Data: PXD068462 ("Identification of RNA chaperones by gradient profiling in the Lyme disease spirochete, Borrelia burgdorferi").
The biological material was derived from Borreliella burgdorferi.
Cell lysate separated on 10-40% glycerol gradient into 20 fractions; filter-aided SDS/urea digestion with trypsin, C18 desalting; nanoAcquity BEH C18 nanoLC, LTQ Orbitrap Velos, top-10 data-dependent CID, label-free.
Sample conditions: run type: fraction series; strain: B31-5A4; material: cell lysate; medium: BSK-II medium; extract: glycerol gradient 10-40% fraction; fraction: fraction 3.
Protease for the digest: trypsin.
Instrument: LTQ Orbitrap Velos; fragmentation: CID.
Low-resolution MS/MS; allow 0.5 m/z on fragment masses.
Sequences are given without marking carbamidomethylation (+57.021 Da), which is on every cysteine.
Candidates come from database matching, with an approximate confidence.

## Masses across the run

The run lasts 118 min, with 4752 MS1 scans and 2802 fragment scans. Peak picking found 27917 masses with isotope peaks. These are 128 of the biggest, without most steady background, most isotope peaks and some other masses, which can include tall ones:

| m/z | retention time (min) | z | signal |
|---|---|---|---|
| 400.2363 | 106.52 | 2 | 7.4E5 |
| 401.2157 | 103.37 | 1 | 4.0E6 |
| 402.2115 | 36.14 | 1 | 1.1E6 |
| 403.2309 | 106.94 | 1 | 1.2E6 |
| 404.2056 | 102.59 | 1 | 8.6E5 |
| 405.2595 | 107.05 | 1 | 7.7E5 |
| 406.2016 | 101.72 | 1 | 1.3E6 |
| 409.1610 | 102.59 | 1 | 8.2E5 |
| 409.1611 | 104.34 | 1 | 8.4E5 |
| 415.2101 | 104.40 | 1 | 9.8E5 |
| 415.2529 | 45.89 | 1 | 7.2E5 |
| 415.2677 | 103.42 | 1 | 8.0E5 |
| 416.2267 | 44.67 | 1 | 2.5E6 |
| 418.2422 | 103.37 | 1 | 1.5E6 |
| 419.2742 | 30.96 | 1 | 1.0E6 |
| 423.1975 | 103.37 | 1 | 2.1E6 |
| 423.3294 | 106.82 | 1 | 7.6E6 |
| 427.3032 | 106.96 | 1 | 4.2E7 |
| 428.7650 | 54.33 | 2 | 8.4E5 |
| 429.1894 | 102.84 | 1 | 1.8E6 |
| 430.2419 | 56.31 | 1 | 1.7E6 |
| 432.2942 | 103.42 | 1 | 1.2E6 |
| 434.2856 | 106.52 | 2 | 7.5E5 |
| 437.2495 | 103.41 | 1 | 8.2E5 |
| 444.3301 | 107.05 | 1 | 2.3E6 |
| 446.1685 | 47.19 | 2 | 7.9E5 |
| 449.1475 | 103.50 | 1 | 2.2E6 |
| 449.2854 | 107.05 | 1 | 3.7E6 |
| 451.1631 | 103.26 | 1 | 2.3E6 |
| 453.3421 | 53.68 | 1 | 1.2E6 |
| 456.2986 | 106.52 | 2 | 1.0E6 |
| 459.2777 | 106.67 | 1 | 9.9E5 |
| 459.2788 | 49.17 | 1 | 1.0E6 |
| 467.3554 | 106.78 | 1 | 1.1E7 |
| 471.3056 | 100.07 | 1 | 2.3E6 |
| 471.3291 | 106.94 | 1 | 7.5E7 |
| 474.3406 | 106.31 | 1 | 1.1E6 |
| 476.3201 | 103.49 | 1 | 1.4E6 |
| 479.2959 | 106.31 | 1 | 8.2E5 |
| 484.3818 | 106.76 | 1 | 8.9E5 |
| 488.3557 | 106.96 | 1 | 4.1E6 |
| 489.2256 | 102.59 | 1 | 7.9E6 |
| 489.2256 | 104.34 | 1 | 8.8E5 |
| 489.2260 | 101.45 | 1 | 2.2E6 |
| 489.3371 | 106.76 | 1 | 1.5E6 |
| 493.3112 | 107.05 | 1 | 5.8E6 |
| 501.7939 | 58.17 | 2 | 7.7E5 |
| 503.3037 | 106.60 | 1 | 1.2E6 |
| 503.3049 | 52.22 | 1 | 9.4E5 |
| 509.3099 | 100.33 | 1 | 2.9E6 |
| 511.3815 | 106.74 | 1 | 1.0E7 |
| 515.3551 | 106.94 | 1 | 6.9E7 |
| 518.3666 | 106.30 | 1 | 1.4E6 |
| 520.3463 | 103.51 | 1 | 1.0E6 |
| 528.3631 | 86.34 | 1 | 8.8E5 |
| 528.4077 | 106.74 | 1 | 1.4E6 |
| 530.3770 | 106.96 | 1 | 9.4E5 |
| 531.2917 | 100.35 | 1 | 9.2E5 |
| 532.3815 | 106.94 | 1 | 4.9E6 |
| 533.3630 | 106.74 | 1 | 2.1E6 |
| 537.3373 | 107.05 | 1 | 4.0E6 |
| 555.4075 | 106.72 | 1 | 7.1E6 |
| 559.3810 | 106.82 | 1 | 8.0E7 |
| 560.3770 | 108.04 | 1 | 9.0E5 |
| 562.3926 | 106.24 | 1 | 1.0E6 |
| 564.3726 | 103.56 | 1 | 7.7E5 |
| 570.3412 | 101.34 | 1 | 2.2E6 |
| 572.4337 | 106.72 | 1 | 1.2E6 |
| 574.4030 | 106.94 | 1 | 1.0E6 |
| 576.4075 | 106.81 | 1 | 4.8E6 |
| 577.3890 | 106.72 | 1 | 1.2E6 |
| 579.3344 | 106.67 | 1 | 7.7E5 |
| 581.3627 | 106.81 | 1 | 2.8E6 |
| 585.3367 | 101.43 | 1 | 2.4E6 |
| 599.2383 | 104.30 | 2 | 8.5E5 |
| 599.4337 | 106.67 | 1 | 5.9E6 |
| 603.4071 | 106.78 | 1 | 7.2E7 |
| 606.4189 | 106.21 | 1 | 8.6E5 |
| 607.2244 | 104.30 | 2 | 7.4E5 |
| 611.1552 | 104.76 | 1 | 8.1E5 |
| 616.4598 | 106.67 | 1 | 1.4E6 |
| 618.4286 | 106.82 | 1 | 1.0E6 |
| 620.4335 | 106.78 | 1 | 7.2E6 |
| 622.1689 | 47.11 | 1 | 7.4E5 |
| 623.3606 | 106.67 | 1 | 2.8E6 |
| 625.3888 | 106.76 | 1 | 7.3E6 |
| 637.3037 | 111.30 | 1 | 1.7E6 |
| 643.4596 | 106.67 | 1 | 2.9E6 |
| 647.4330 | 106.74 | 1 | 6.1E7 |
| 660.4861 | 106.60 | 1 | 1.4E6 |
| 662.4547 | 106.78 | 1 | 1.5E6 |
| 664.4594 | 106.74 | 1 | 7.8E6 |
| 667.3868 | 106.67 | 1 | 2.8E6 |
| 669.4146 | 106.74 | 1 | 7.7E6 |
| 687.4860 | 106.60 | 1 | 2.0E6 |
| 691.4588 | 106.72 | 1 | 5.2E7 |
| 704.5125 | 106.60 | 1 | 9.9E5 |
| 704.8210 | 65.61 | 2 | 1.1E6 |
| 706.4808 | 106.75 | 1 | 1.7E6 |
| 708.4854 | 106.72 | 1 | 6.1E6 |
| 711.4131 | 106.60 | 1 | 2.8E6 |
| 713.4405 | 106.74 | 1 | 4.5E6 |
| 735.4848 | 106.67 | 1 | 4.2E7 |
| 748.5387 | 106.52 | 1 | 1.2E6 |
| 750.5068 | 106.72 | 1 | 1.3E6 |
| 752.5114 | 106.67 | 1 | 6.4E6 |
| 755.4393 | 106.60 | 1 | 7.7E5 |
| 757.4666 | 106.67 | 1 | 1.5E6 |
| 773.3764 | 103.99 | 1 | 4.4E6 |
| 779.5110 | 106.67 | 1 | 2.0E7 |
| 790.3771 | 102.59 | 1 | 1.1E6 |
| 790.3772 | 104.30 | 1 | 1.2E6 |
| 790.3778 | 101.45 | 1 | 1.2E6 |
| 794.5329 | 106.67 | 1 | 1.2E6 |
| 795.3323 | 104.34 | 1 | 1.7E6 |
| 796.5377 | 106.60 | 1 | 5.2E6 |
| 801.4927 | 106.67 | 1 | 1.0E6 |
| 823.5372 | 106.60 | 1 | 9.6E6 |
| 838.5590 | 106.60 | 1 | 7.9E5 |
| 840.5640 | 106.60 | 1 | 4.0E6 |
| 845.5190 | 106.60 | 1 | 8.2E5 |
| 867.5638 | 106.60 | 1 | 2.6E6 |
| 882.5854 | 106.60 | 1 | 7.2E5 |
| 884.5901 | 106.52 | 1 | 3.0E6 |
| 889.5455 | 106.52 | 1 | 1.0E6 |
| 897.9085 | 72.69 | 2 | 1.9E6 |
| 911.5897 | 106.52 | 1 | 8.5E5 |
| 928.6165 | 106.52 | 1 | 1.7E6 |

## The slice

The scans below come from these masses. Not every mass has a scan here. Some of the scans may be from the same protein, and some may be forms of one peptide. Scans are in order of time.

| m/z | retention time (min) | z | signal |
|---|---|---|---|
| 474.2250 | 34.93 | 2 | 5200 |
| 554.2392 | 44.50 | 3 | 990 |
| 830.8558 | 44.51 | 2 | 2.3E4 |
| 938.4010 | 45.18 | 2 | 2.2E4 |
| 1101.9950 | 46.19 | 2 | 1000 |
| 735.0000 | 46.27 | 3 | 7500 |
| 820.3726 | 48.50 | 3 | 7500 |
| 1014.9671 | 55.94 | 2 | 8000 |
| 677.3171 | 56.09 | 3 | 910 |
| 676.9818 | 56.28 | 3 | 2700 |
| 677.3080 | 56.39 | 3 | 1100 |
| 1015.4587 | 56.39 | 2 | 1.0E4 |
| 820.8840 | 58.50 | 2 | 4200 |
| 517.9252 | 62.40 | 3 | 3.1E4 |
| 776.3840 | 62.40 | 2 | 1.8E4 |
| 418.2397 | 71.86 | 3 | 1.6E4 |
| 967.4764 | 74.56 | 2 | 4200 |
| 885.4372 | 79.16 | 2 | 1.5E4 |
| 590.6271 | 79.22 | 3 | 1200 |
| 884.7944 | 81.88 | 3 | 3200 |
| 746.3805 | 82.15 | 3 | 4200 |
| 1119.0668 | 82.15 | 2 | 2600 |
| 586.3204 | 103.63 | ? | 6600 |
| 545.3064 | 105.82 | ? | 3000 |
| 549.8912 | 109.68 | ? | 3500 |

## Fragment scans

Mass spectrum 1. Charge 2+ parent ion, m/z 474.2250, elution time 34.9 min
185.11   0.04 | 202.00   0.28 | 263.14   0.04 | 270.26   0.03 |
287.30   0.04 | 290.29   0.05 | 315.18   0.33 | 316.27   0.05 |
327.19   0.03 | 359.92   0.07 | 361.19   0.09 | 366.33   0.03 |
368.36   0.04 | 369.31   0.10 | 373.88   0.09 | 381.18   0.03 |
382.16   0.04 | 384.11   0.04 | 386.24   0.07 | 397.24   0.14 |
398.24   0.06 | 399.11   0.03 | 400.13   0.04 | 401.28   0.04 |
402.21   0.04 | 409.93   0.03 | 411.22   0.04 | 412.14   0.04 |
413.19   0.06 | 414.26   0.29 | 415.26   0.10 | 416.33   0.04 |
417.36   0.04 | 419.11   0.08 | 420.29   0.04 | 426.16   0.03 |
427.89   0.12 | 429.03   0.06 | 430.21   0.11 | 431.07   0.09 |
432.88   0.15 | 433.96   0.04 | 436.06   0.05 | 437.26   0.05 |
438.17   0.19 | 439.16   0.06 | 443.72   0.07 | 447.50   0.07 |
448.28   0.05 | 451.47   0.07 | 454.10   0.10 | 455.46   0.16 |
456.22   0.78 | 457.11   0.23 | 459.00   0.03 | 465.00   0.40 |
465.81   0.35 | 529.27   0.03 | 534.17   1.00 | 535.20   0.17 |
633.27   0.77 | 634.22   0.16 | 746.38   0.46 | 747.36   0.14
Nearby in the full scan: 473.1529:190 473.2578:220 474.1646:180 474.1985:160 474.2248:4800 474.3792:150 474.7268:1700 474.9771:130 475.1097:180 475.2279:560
Peak labels:
290.29,y2 +DR
419.11,y3 +E
534.17,y4 +D
633.27,y5 +V
746.38,y6 +L
373.88,y6^2
202.00,b2 +SN
315.18,b3 +L
414.26,b4 +V
529.27,b5 +D
402.21,y3-17
185.11,b2-17
397.24,b4-17
386.24,a4
465.00,precursor-18^2
415.26,b4 isotope
535.20,y4 isotope
634.22,y5 isotope
747.36,y6 isotope
Proposed peptide: SNLVDEDR
Conf.: 99%
Other contenders: -
Protein: Putative outer membrane protein BBA03 (BB_A03, Q44849)

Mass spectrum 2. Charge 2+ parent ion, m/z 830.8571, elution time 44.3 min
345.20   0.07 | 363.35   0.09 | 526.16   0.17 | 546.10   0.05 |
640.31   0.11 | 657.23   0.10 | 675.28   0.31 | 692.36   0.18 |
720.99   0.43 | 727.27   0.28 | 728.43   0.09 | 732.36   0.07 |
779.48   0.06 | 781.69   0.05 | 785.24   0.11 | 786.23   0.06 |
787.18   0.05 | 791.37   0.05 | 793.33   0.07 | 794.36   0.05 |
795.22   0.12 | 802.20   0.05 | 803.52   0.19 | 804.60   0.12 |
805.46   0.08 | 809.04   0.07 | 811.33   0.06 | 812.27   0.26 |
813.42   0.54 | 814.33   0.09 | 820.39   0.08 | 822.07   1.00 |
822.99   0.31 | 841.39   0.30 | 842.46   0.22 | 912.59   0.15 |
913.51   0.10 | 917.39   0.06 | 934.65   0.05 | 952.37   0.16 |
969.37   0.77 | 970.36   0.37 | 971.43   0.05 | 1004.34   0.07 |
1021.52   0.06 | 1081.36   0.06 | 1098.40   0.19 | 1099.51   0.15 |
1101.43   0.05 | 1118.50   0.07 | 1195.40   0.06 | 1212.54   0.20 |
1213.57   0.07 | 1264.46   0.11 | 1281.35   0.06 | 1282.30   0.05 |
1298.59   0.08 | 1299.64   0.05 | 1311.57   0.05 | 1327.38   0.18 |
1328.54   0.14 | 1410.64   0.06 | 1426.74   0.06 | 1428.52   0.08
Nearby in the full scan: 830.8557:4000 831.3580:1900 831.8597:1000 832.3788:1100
Peak labels:
363.35,y3 +ESK
526.16,y4 +Y
640.31,y5 +N
727.27,y6 +S
841.39,y7 +N
969.37,y9 +GA
1098.40,y10 +E
1212.54,y11 +N
1327.38,y12 +D
720.99,y13^2 +L
692.36,b6
820.39,b8 +GA
1021.52,b10 +NS
1298.59,b12 +NY
345.20,y3-18
952.37,y9-17
1081.36,y10-17
1195.40,y11-17
793.33,y14-18^2
546.10,b5-17
675.28,b6-17
732.36,b7-17
917.39,b9-17
1004.34,b10-17
1118.50,b11-17
1410.64,b13-17
822.07,precursor-18^2
728.43,y6 isotope
970.36,y9 isotope
1099.51,y10 isotope
1213.57,y11 isotope
1299.64,b12 isotope
1328.54,y12 isotope
Proposed peptide: GYLDNEGANSNYESK
Conf.: 99%
Other contenders: -
Protein: Outer surface protein D (OspD) (ospD, H7C7Q2)

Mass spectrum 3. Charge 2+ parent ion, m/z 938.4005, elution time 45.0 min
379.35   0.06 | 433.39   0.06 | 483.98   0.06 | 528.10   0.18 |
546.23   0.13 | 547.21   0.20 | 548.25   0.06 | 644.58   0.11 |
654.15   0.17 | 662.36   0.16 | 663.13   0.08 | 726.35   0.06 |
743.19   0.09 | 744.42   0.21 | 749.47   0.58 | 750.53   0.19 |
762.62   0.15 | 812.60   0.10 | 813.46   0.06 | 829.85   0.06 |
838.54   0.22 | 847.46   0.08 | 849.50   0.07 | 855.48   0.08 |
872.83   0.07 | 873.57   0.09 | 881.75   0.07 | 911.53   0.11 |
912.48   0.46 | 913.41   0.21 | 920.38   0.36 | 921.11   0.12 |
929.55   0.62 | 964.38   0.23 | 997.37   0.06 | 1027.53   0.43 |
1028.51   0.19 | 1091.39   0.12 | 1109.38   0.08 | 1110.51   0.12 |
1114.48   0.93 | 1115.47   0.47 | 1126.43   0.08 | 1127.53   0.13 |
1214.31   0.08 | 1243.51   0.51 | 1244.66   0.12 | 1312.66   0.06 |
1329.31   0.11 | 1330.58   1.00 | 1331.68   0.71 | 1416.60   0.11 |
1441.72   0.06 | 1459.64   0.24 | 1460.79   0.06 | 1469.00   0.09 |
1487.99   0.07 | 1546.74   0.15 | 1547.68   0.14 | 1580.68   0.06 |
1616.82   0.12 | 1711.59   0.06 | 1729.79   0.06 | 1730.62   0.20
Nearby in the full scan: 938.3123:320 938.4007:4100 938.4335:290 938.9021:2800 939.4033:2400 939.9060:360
Peak labels:
547.21,y5
662.36,y6 +D
749.47,y7 +S
912.48,y8 +Y
1027.53,y9 +D
1114.48,y10 +S
1243.51,y11 +E
1330.58,y12 +S
1459.64,y13 +E
1546.74,y14 +S
838.54,y15^2 +E
881.75,y16^2 +S
546.23,b5
849.50,b8 +SES
964.38,b9 +D
1127.53,b10 +Y
1416.60,b13 +SDS
1729.79,b16 +AEI
1312.66,y12-18
1441.72,y13-18
744.42,b7-18
1109.38,b10-18
1711.59,b16-18
929.55,precursor-18^2
548.25,y5 isotope
750.53,y7 isotope
913.41,y8 isotope
1028.51,y9 isotope
1115.47,y10 isotope
1244.66,y11 isotope
1331.68,y12 isotope
1460.79,y13 isotope
1547.68,y14 isotope
Proposed peptide: ISESESESDYSDSAEIK
Conf.: 99%
Other contenders: -
Protein: Outer surface protein D (OspD) (ospD, H7C7Q2)

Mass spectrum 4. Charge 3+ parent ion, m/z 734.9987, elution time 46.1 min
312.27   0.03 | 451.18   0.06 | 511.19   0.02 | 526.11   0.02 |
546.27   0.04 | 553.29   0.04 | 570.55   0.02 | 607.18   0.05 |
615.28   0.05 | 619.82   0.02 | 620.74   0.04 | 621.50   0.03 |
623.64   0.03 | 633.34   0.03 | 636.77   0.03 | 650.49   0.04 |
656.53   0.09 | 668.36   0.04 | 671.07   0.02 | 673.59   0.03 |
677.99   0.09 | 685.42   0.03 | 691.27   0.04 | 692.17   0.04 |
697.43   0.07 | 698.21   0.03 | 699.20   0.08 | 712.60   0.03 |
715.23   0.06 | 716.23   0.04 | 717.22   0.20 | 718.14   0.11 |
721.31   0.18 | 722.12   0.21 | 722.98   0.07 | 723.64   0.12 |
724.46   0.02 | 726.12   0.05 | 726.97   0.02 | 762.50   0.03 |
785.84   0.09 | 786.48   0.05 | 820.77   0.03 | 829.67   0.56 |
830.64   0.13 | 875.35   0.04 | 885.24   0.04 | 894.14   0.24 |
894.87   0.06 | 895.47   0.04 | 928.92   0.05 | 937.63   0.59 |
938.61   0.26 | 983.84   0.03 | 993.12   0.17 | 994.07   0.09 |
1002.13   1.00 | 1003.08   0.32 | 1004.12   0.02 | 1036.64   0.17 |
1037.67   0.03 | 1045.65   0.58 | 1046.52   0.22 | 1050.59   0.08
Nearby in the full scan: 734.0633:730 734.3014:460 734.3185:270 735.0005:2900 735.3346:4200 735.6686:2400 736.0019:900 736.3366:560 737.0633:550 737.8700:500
Relative to scan 3, the neutral mass is about 327.19 Da heavier. Recurring here: that scan's b5. Moved by the same mass, divided by the ion's charge: that scan's y15^2 to 1002.13 (y18^2 here), y16^2 to 1045.65 (y19^2 here).
Peak labels:
677.99,y12^2
721.31,y13^2 +S
785.84,y14^2 +E
829.67,y15^2 +S
894.14,y16^2 +E
937.63,y17^2 +S
1002.13,y18^2 +E
1045.65,y19^2 +S
546.27,b5
633.34,b6 +S
1036.64,y19-18^2
615.28,b6-18
656.53,b12-18^2
993.12,y18-18^2 or b18^2
Proposed peptide: ISESESESDYSDSAEIKQAK
Conf.: 99%
Other contenders: -
Protein: Outer surface protein D (OspD) (ospD, H7C7Q2)

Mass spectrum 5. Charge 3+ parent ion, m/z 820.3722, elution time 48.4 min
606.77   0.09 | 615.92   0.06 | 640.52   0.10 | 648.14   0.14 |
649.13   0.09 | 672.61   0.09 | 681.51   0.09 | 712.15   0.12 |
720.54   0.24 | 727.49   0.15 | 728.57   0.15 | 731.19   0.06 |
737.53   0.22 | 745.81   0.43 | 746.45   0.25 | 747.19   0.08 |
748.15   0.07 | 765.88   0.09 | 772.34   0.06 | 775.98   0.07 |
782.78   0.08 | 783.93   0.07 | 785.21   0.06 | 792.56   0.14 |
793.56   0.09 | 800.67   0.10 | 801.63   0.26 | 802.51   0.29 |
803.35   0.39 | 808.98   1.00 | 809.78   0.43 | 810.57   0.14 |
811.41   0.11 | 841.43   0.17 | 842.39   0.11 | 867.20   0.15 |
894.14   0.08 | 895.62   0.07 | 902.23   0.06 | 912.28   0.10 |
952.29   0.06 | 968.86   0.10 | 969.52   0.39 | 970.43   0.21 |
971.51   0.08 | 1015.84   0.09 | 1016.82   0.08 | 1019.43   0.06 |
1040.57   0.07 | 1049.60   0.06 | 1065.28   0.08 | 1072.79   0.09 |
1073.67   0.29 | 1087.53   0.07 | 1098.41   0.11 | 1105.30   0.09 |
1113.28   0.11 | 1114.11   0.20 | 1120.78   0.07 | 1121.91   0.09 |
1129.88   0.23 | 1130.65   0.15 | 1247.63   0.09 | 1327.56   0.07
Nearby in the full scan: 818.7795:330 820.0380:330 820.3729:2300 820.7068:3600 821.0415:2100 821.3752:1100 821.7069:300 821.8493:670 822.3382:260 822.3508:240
Compared with scan 2, this peptide measures about 798.40 Da heavier. The peaks in common include scan 2's y5, y6, y7, y9, y10 and y12.
Peak labels:
640.52,y5
727.49,y6 +S
841.43,y7 +N
912.28,y8 +A
969.52,y9 +G
1098.41,y10 +E
606.77,y11^2 +N
1327.56,y12 +D
802.51,y14^2 +YL
1129.88,y20^2
1019.43,b9
1247.63,b11 +LD
681.51,b12^2 +N
745.81,b13^2 +E
867.20,b16^2 +GAN
1120.78,y20-18^2
842.39,y7 isotope
970.43,y9 isotope
Proposed peptide: SNLNNQKGYLDNEGANSNYESK
Conf.: 99%
Other contenders: -
Protein: Outer surface protein D (OspD) (ospD, H7C7Q2)

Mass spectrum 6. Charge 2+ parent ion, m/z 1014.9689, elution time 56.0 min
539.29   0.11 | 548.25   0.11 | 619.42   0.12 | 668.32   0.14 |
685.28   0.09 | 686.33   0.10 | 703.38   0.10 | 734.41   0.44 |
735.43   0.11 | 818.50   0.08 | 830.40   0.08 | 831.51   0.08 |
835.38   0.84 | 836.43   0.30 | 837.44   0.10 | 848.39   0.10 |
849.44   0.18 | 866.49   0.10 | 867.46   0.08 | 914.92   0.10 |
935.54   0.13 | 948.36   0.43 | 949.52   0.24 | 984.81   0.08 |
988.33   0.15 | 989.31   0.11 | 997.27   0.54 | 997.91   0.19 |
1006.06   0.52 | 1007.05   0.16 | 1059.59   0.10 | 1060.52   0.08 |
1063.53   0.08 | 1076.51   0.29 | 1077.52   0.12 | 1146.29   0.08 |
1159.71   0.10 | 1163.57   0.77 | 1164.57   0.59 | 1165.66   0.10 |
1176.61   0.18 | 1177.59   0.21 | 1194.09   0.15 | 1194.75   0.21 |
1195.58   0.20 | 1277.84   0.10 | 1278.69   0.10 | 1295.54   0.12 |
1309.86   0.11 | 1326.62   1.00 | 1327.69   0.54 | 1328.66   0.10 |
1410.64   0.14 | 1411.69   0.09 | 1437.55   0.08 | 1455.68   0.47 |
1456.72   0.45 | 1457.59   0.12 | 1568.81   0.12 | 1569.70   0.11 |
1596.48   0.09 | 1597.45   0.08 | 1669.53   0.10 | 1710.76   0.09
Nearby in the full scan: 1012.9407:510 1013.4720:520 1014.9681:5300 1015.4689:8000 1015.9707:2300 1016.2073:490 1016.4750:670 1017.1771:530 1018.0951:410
Peak labels:
548.25,y5
619.42,y6 +A
734.41,y7 +D
835.38,y8 +T
948.36,y9 +I
1076.51,y10 +Q
1163.57,y11 +S
1326.62,y12 +Y
1455.68,y13 +E
1568.81,y14 +L
703.38,b7
866.49,b8 +Y
1295.54,b12
1410.64,b13 +D
1710.76,b16 +ADN
1437.55,y13-18
685.28,b7-18
686.33,b7-17
848.39,b8-18
849.44,b8-17
1063.53,b10-18
1176.61,b11-18
1177.59,b11-17
1006.06,precursor-18^2
735.43,y7 isotope
836.43,y8 isotope
949.52,y9 isotope
1077.52,y10 isotope
1164.57,y11 isotope
1327.69,y12 isotope
1411.69,b13 isotope
1456.72,y13 isotope
1569.70,y14 isotope
Proposed peptide: SNGTTLEYSQITDADNATK
Conf.: 99%
Other contenders: -
Protein: Outer surface protein B (ospB, P17739)

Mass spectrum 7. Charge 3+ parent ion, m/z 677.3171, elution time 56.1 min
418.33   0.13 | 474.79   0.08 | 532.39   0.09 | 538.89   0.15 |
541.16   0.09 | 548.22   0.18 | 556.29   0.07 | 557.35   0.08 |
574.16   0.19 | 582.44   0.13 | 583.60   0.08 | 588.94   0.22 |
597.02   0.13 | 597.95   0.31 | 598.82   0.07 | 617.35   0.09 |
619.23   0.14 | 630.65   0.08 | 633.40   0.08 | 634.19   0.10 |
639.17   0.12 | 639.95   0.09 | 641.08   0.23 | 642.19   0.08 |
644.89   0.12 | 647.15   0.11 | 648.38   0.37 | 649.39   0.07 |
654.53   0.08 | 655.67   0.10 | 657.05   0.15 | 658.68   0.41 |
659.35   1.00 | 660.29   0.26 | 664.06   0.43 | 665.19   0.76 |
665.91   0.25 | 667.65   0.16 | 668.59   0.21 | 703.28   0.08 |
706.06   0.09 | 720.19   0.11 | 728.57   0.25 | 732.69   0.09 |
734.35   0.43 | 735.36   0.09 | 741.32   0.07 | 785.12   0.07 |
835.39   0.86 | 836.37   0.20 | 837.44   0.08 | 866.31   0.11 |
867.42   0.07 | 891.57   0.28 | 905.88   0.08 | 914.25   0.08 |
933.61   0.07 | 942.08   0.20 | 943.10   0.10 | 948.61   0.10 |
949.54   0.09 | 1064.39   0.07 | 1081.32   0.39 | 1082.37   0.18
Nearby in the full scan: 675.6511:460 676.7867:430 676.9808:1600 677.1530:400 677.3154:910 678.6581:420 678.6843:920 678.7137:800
Peak labels:
548.22,y5
619.23,y6 +A
734.35,y7 +D
418.33,y8^2 +T
948.61,y9 +I
474.79,y9^2
538.89,y10^2 +Q
582.44,y11^2 +S
664.06,y12^2 +Y
728.57,y13^2 +E
785.12,y14^2 +L
914.25,y17^2 +GTT
574.16,b6
703.28,b7 +E
866.31,b8 +Y
1081.32,b10 +SQ
541.16,b10^2
597.95,b11^2 +I
648.38,b12^2 +T
706.06,b13^2 +D
741.32,b14^2 +A
891.57,b17^2 +DNA
942.08,b18^2 +T
556.29,b6-18
557.35,b6-17
1064.39,b10-17
835.39,y8 or y15^2
735.36,y7 isotope
867.42,b8 isotope
1082.37,b10 isotope
Proposed peptide: SNGTTLEYSQITDADNATK with an M+1 precursor
Conf.: 99%
Other contenders: -
Protein: Outer surface protein B (ospB, P17739)

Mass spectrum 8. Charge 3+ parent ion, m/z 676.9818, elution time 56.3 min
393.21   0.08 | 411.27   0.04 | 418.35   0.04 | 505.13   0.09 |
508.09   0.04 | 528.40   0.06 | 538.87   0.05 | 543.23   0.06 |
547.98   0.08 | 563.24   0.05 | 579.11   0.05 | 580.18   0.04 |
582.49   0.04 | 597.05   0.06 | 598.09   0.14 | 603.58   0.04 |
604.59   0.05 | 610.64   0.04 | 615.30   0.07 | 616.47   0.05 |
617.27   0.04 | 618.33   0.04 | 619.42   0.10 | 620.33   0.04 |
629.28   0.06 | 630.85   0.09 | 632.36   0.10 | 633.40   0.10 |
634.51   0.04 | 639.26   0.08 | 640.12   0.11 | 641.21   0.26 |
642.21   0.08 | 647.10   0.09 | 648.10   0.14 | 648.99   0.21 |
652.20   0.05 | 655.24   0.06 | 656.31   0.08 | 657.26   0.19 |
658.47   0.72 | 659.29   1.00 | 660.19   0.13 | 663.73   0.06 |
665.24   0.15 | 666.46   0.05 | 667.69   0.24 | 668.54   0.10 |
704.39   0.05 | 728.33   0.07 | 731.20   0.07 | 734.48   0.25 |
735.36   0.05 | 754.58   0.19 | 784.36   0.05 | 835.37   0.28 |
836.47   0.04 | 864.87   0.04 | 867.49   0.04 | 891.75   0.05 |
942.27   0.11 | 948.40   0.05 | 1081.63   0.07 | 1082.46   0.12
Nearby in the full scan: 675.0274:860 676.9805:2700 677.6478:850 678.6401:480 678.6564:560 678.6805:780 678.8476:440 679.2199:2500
Same neutral mass as scan 6, in a different charge state and at about the same time. The peaks in common include that scan's y6, y7, y8 and y9.
Peak labels:
619.42,y6
734.48,y7 +D
835.37,y8 +T
948.40,y9 +I
538.87,y10^2 +Q
582.49,y11^2 +S
1081.63,b10
598.09,b11^2 +I
942.27,b18^2
620.33,y6 isotope
735.36,y7 isotope
836.47,y8 isotope
Proposed peptide: SNGTTLEYSQITDADNATK
Conf.: 90%
Other contenders: -
Protein: Outer surface protein B (ospB, P17739)

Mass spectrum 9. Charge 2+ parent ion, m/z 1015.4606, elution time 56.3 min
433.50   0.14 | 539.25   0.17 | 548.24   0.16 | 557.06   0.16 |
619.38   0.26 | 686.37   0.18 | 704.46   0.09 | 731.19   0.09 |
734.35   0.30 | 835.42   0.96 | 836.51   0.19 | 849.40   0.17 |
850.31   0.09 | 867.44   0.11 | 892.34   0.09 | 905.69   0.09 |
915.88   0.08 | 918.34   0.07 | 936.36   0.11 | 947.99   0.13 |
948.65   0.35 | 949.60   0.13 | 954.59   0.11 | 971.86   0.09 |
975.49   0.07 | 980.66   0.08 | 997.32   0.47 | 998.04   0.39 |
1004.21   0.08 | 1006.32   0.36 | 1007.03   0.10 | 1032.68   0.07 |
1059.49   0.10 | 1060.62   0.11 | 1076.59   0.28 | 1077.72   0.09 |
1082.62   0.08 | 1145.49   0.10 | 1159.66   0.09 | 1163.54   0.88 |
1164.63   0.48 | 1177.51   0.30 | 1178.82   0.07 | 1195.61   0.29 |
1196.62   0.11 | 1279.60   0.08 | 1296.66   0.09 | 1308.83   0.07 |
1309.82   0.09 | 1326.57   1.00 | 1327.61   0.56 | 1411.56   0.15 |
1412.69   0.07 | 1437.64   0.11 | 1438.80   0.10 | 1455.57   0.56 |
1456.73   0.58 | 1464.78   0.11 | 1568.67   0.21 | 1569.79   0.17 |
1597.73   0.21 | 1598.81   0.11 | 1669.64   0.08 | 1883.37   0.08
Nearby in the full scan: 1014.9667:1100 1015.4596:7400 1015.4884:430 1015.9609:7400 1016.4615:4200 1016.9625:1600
Peak labels:
548.24,y5
619.38,y6 +A
734.35,y7 +N[+0.9840]
835.42,y8 +T
948.65,y9 +I
1076.59,y10 +Q
539.25,y10^2
1163.54,y11 +S
1326.57,y12 +Y
1455.57,y13 +E
1568.67,y14 +L
1669.64,y15 +T
704.46,b7
867.44,b8 +Y
1082.62,b10 +SQ
1195.61,b11 +I
1296.66,b12 +T
1411.56,b13 +N[+0.9840]
1597.73,b15 +AD
1059.49,y10-17
1145.49,y11-18
1437.64,y13-18
905.69,y17-18^2
686.37,b7-18
849.40,b8-18
936.36,b9-18
1177.51,b11-18
1279.60,b12-17
1006.32,precursor-18^2
836.51,y8 isotope
949.60,y9 isotope
1077.72,y10 isotope
1164.63,y11 isotope
1196.62,b11 isotope
1327.61,y12 isotope
1412.69,b13 isotope
1438.80,y13-18 isotope
1456.73,y13 isotope
1569.79,y14 isotope
1598.81,b15 isotope
Proposed peptide: SN[+0.9840]GTTLEYSQITN[+0.9840]ADNATK
Conf.: 95%
Other contenders: -
Protein: a variant or close relative of Outer surface protein B (ospB, P17739)

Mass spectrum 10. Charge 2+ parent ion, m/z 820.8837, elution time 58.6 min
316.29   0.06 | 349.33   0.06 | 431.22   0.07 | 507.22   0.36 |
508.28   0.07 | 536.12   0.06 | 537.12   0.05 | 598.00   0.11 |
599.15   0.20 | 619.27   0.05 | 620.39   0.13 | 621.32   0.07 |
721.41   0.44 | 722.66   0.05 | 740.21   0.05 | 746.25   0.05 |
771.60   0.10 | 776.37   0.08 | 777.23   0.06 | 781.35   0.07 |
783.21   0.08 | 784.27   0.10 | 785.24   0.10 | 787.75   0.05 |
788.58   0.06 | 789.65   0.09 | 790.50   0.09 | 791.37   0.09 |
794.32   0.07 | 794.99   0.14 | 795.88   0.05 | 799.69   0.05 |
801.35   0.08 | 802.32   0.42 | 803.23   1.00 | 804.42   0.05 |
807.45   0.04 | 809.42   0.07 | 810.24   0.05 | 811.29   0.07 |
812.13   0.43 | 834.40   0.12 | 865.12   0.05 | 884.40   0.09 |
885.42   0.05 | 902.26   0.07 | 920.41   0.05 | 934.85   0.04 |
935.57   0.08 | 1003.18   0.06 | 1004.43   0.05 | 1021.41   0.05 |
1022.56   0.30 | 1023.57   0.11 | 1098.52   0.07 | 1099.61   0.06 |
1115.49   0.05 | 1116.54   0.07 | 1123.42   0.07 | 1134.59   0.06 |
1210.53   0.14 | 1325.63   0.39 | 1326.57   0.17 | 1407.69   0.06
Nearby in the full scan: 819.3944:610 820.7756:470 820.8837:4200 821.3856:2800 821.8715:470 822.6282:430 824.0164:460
Peak labels:
507.22,y5
620.39,y6 +I
721.41,y7 +T
834.40,y8 +L
935.57,y9 +T
1022.56,y10 +S
1210.53,y12 +ST
1325.63,y13 +D
431.22,b3 +WED
619.27,b5 +ST
807.45,b7 +ST
920.41,b8 +L
1021.41,b9 +T
1134.59,b10 +I
1407.69,b13 +SAD
1116.54,b10-18
812.13,precursor-18^2
508.28,y5 isotope
621.32,y6 isotope
1023.57,y10 isotope
1326.57,y13 isotope
Proposed peptide: WEDSTSTLTISADSK
Conf.: 99%
Other contenders: -
Protein: Outer surface protein B (ospB, P17739)

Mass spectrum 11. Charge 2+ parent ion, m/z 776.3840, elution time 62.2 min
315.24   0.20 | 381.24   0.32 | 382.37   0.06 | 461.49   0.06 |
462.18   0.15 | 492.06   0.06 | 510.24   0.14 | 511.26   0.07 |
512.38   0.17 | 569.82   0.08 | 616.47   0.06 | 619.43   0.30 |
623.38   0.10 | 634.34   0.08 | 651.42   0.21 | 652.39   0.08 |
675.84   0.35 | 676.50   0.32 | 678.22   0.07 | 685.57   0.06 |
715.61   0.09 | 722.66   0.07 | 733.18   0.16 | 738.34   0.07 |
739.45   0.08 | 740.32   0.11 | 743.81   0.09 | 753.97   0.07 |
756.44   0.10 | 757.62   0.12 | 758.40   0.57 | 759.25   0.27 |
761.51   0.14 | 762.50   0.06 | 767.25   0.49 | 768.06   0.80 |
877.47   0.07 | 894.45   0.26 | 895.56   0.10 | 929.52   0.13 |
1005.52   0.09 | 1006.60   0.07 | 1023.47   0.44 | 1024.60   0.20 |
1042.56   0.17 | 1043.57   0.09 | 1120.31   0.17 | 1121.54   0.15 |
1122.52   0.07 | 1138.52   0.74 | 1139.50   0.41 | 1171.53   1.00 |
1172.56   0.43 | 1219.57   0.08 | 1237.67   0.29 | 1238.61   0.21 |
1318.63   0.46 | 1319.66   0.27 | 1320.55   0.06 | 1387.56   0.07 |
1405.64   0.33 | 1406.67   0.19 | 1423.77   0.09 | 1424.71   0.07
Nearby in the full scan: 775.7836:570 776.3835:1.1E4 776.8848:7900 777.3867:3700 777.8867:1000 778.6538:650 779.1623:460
Compared with scan 1, this peptide measures about 604.32 Da heavier. Recurring here: scan 1's b3. Moved by the same mass, divided by the ion's charge: that scan's y2 to 894.45 (y7 here), y3 to 1023.47 (y8 here), y4 to 1138.52 (y9 here), y5 to 1237.67 (y10 here), y6^2 to 675.84 (y11^2 here).
Peak labels:
381.24,y3 +FSK
510.24,y4 +E
623.38,y5 +I
894.45,y7 +DR
1023.47,y8 +E
512.38,y8^2
1138.52,y9 +D
569.82,y9^2
1237.67,y10 +V
619.43,y10^2
675.84,y11^2 +L
733.18,y12^2 +N
315.24,b3 +SNL
929.52,b8
1042.56,b9 +I
1171.53,b10 +E
1318.63,b11 +F
1405.64,b12 +S
761.51,y6-18
877.47,y7-17
1005.52,y8-18
1219.57,y10-18
1387.56,b12-18
767.25,precursor-18^2
382.37,y3 isotope
762.50,y6-18 isotope
895.56,y7 isotope
1006.60,y8-18 isotope
1024.60,y8 isotope
1043.57,b9 isotope
1139.50,y9 isotope
1172.56,b10 isotope
1238.61,y10 isotope
1319.66,b11 isotope
1406.67,b12 isotope
Proposed peptide: SNLVDEDRIEFSK
Conf.: 99%
Other contenders: -
Protein: Putative outer membrane protein BBA03 (BB_A03, Q44849)

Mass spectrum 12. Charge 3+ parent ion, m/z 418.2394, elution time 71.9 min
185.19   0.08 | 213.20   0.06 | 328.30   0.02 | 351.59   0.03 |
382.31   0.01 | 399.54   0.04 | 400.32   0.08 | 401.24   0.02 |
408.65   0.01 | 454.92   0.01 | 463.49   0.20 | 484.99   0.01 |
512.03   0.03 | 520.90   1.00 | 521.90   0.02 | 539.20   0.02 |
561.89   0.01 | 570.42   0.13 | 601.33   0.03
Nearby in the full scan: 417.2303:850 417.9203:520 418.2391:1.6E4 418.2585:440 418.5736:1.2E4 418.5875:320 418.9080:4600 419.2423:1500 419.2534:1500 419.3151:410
Peak labels:
601.33,y5
463.49,y8^2 +PNI
520.90,y9^2 +D
570.42,y10^2 +V
213.20,b2 +LV
512.03,y9-18^2
185.19,a2
Proposed peptide: LVDPNIGLHFK
Conf.: 99%
Other contenders: -
Protein: Putative outer membrane protein BBA03 (BB_A03, Q44849)

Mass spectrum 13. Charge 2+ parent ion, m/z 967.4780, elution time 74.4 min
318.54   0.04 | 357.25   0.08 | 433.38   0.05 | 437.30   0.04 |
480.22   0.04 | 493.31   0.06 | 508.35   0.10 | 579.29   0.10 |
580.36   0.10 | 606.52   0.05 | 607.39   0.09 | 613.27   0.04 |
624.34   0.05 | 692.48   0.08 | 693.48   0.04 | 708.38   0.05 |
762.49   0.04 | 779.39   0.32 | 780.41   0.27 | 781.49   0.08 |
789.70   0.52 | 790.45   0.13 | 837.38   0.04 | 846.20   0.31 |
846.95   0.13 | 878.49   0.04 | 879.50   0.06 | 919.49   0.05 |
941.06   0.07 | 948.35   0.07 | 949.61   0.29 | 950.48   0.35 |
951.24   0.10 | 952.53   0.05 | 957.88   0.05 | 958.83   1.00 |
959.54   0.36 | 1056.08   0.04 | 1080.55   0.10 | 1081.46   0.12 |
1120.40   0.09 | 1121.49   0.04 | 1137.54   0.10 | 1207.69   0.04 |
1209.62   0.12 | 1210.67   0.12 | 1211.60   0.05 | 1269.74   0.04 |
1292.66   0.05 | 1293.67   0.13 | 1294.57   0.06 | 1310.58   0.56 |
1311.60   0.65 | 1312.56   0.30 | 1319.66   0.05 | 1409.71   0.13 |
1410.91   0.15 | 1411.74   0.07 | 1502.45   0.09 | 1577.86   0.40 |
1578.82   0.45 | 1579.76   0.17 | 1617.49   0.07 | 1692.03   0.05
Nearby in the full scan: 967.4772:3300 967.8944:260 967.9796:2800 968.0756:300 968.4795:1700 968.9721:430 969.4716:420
Peak labels:
579.29,y5
692.48,y6 +L
779.39,y7 +S
878.49,y8 +V
1080.55,y10 +DS
1209.62,y11 +E
1310.58,y12 +T
1409.71,y13 +V
1577.86,y15 +PA
789.70,y15^2
846.20,y16^2 +L
357.25,b3 +QDL
624.34,b6 +PAV
762.49,y7-17
1292.66,y12-18
1293.67,y12-17
437.30,b4-17
508.35,b5-17
607.39,b6-17
708.38,b7-17
837.38,b8-17
952.53,b9-17
1137.54,b11-18
958.83,precursor-18^2
693.48,y6 isotope
1210.67,y11 isotope
1294.57,y12-17 isotope
1578.82,y15 isotope
Proposed peptide: QDLPAVTEDSVSLFNGNK
Conf.: 99%
Other contenders: -
Protein: Outer surface protein B (ospB, P17739)

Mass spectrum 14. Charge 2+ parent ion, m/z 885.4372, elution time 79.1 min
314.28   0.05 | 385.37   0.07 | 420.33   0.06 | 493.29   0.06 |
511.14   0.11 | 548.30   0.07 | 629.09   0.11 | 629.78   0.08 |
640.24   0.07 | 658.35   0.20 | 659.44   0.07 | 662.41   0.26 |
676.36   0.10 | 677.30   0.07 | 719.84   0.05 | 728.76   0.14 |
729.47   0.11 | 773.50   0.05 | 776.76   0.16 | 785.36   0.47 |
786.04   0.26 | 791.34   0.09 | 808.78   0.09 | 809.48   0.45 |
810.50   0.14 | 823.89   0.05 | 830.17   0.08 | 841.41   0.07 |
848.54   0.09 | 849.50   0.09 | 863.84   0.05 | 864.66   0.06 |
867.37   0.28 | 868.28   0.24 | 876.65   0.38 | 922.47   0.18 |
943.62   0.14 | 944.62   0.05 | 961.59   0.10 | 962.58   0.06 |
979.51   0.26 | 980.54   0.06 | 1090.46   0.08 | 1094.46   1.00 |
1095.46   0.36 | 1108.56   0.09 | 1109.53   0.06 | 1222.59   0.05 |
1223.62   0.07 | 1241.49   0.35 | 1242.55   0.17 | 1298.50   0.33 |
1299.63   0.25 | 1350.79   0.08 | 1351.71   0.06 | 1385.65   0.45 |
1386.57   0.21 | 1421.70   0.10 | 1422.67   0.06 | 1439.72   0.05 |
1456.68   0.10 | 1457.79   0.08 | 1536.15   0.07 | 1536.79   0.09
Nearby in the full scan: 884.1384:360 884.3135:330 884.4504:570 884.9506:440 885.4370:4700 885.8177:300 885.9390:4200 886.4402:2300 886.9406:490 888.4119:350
Peak labels:
420.33,y4
548.30,y5 +Q
662.41,y6 +N
809.48,y7 +F
922.47,y8 +I
979.51,y9 +G
1094.46,y10 +D
1241.49,y11 +F
1298.50,y12 +G
1385.65,y13 +S
1456.68,y14 +A
728.76,y14^2
785.36,y15^2 +L
314.28,b3 +SIL
385.37,b4 +A
676.36,b7 +SGF
848.54,b9 +DG
961.59,b10 +I
1108.56,b11 +F
1222.59,b12 +N
1350.79,b13 +Q
1421.70,b14 +A
1536.79,b15 +D
1223.62,y11-18
1439.72,y14-17
719.84,y14-18^2
511.14,b6-18
658.35,b7-18
773.50,b8-18
943.62,b10-18
1090.46,b11-18
791.34,b8 or y7-18
876.65,precursor-18^2
659.44,b7-18 isotope
810.50,y7 isotope
944.62,b10-18 isotope
980.54,y9 isotope
1095.46,y10 isotope
1109.53,b11 isotope
1242.55,y11 isotope
1299.63,y12 isotope
1351.71,b13 isotope
1386.57,y13 isotope
1422.67,b14 isotope
1457.79,y14 isotope
Proposed peptide: SILASGFDGIFNQADSK
Conf.: 99%
Other contenders: -
Protein: Putative outer membrane protein BBA03 (BB_A03, Q44849)

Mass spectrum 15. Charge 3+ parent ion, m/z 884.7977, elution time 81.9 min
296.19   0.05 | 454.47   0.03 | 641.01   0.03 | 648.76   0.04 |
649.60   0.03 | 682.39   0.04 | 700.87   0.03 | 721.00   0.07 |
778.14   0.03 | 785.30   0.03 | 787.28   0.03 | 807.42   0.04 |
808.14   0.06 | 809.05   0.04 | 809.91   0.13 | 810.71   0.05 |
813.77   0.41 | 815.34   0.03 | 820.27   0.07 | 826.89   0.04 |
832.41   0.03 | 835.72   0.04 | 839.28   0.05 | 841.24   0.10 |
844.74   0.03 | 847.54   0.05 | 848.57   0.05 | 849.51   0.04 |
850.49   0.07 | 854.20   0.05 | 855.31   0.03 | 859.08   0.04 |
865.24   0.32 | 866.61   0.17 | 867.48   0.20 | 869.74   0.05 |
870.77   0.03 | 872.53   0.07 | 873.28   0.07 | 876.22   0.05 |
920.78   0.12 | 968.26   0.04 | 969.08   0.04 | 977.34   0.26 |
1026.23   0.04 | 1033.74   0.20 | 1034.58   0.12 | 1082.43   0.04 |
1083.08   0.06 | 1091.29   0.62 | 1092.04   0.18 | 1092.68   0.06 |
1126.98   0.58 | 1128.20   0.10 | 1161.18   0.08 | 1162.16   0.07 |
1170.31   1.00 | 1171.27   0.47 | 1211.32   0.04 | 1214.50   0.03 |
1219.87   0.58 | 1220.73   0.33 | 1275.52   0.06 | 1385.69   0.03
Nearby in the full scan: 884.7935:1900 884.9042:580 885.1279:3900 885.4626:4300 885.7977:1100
Peak labels:
869.74,y16^2
977.34,y18^2 +NT
1033.74,y19^2 +L
1091.29,y20^2 +D
1126.98,y21^2 +A
1170.31,y22^2 +S
1219.87,y23^2 +V
813.77,y23^3
841.24,y24-18^3
296.19,b3-18
682.39,b7-18
Proposed peptide: LTVSADLNTVTLEAFDASNQKISSK
Conf.: 90%
Other contenders: -
Protein: Outer surface protein B (ospB, P17739)

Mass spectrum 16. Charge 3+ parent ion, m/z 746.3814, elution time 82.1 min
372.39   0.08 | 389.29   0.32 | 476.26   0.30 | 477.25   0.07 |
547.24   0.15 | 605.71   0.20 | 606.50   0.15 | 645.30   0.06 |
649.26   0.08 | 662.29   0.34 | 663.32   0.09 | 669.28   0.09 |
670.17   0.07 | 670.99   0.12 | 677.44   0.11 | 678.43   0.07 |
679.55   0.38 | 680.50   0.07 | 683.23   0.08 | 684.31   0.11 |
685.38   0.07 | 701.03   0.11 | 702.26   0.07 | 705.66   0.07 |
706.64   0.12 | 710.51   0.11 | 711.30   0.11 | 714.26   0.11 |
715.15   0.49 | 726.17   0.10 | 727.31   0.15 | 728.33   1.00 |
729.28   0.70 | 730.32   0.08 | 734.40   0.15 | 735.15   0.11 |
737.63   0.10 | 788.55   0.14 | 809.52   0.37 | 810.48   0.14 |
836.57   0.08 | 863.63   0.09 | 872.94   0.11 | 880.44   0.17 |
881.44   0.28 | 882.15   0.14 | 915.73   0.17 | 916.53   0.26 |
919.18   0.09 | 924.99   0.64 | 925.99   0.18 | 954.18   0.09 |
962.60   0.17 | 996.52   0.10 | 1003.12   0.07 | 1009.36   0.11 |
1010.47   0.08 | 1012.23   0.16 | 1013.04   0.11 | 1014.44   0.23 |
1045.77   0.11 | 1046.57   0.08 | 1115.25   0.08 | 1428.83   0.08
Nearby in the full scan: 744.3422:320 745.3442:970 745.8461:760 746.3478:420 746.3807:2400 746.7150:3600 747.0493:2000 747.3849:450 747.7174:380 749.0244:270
Relative to scan 15, the neutral mass is about 415.25 Da lighter. Moved by the same mass, divided by the ion's charge: scan 15's y21^2 to 919.18 (y17^2 here), y22^2 to 962.60 (y18^2 here), y23^2 to 1012.23 (y19^2 here).
Peak labels:
389.29,y3 +NQK
476.26,y4 +S
547.24,y5 +A
662.29,y6 +D
809.52,y7 +F
880.44,y8 +A
1009.36,y9 +E
919.18,y17^2
962.60,y18^2 +S
1012.23,y19^2 +V
1014.44,b10
679.55,b13^2 +TLE
1428.83,b14 +A
715.15,b14^2
788.55,b15^2 +F
881.44,b17^2 +DA
924.99,b18^2 +S
645.30,y6-17
1003.12,y19-18^2
996.52,b10-18
477.25,y4 isotope
663.32,y6 isotope
810.48,y7 isotope
1010.47,y9 isotope
Proposed peptide: LTVSADLNTVTLEAFDASNQK
Conf.: 99%
Other contenders: -
Protein: Outer surface protein B (ospB, P17739)

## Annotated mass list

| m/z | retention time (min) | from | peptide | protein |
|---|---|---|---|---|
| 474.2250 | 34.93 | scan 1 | SNLVDEDR | BB_A03 |
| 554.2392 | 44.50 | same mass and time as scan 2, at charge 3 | GYLDNEGANSNYESK | ospD |
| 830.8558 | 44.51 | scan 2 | GYLDNEGANSNYESK | ospD |
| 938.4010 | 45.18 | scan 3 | ISESESESDYSDSAEIK | ospD |
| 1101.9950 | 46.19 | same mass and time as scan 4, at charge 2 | ISESESESDYSDSAEIKQAK | ospD |
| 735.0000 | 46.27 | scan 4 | ISESESESDYSDSAEIKQAK | ospD |
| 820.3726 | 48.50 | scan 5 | SNLNNQKGYLDNEGANSNYESK | ospD |
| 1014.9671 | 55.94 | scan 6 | SNGTTLEYSQITDADNATK | ospB |
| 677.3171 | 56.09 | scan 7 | SNGTTLEYSQITDADNATK with an M+1 precursor | ospB |
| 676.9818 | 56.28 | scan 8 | SNGTTLEYSQITDADNATK | ospB |
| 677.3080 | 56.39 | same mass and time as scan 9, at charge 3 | SN[+0.9840]GTTLEYSQITN[+0.9840]ADNATK | a variant or close relative of ospB |
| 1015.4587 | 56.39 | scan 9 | SN[+0.9840]GTTLEYSQITN[+0.9840]ADNATK | a variant or close relative of ospB |
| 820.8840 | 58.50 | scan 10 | WEDSTSTLTISADSK | ospB |
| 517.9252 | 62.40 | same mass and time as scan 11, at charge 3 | SNLVDEDRIEFSK | BB_A03 |
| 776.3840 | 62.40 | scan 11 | SNLVDEDRIEFSK | BB_A03 |
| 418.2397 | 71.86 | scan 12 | LVDPNIGLHFK | BB_A03 |
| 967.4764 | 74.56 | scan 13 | QDLPAVTEDSVSLFNGNK | ospB |
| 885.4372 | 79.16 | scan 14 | SILASGFDGIFNQADSK | BB_A03 |
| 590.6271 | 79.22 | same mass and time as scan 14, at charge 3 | SILASGFDGIFNQADSK | BB_A03 |
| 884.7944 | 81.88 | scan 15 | LTVSADLNTVTLEAFDASNQKISSK | ospB |
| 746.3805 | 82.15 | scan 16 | LTVSADLNTVTLEAFDASNQK | ospB |
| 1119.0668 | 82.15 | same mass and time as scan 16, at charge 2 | LTVSADLNTVTLEAFDASNQK | ospB |
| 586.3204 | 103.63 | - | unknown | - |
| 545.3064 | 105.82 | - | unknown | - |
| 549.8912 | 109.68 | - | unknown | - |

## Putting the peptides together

- Scans 1, 11, 12 and 14: 4 peptides of Putative outer membrane protein BBA03 (BB_A03, Q44849). These scans cover residues 38-50, 82-92 and 143-159 of its 169 residues.
- Scans 2, 3, 4 and 5: 4 peptides of Outer surface protein D (OspD) (ospD, H7C7Q2). These scans cover residues 31-52 and 167-186 of its 257 residues.
- Scans 6, 7, 8, 9, 10, 13, 15 and 16: 6 peptides of Outer surface protein B (ospB, P17739) or of its close relatives.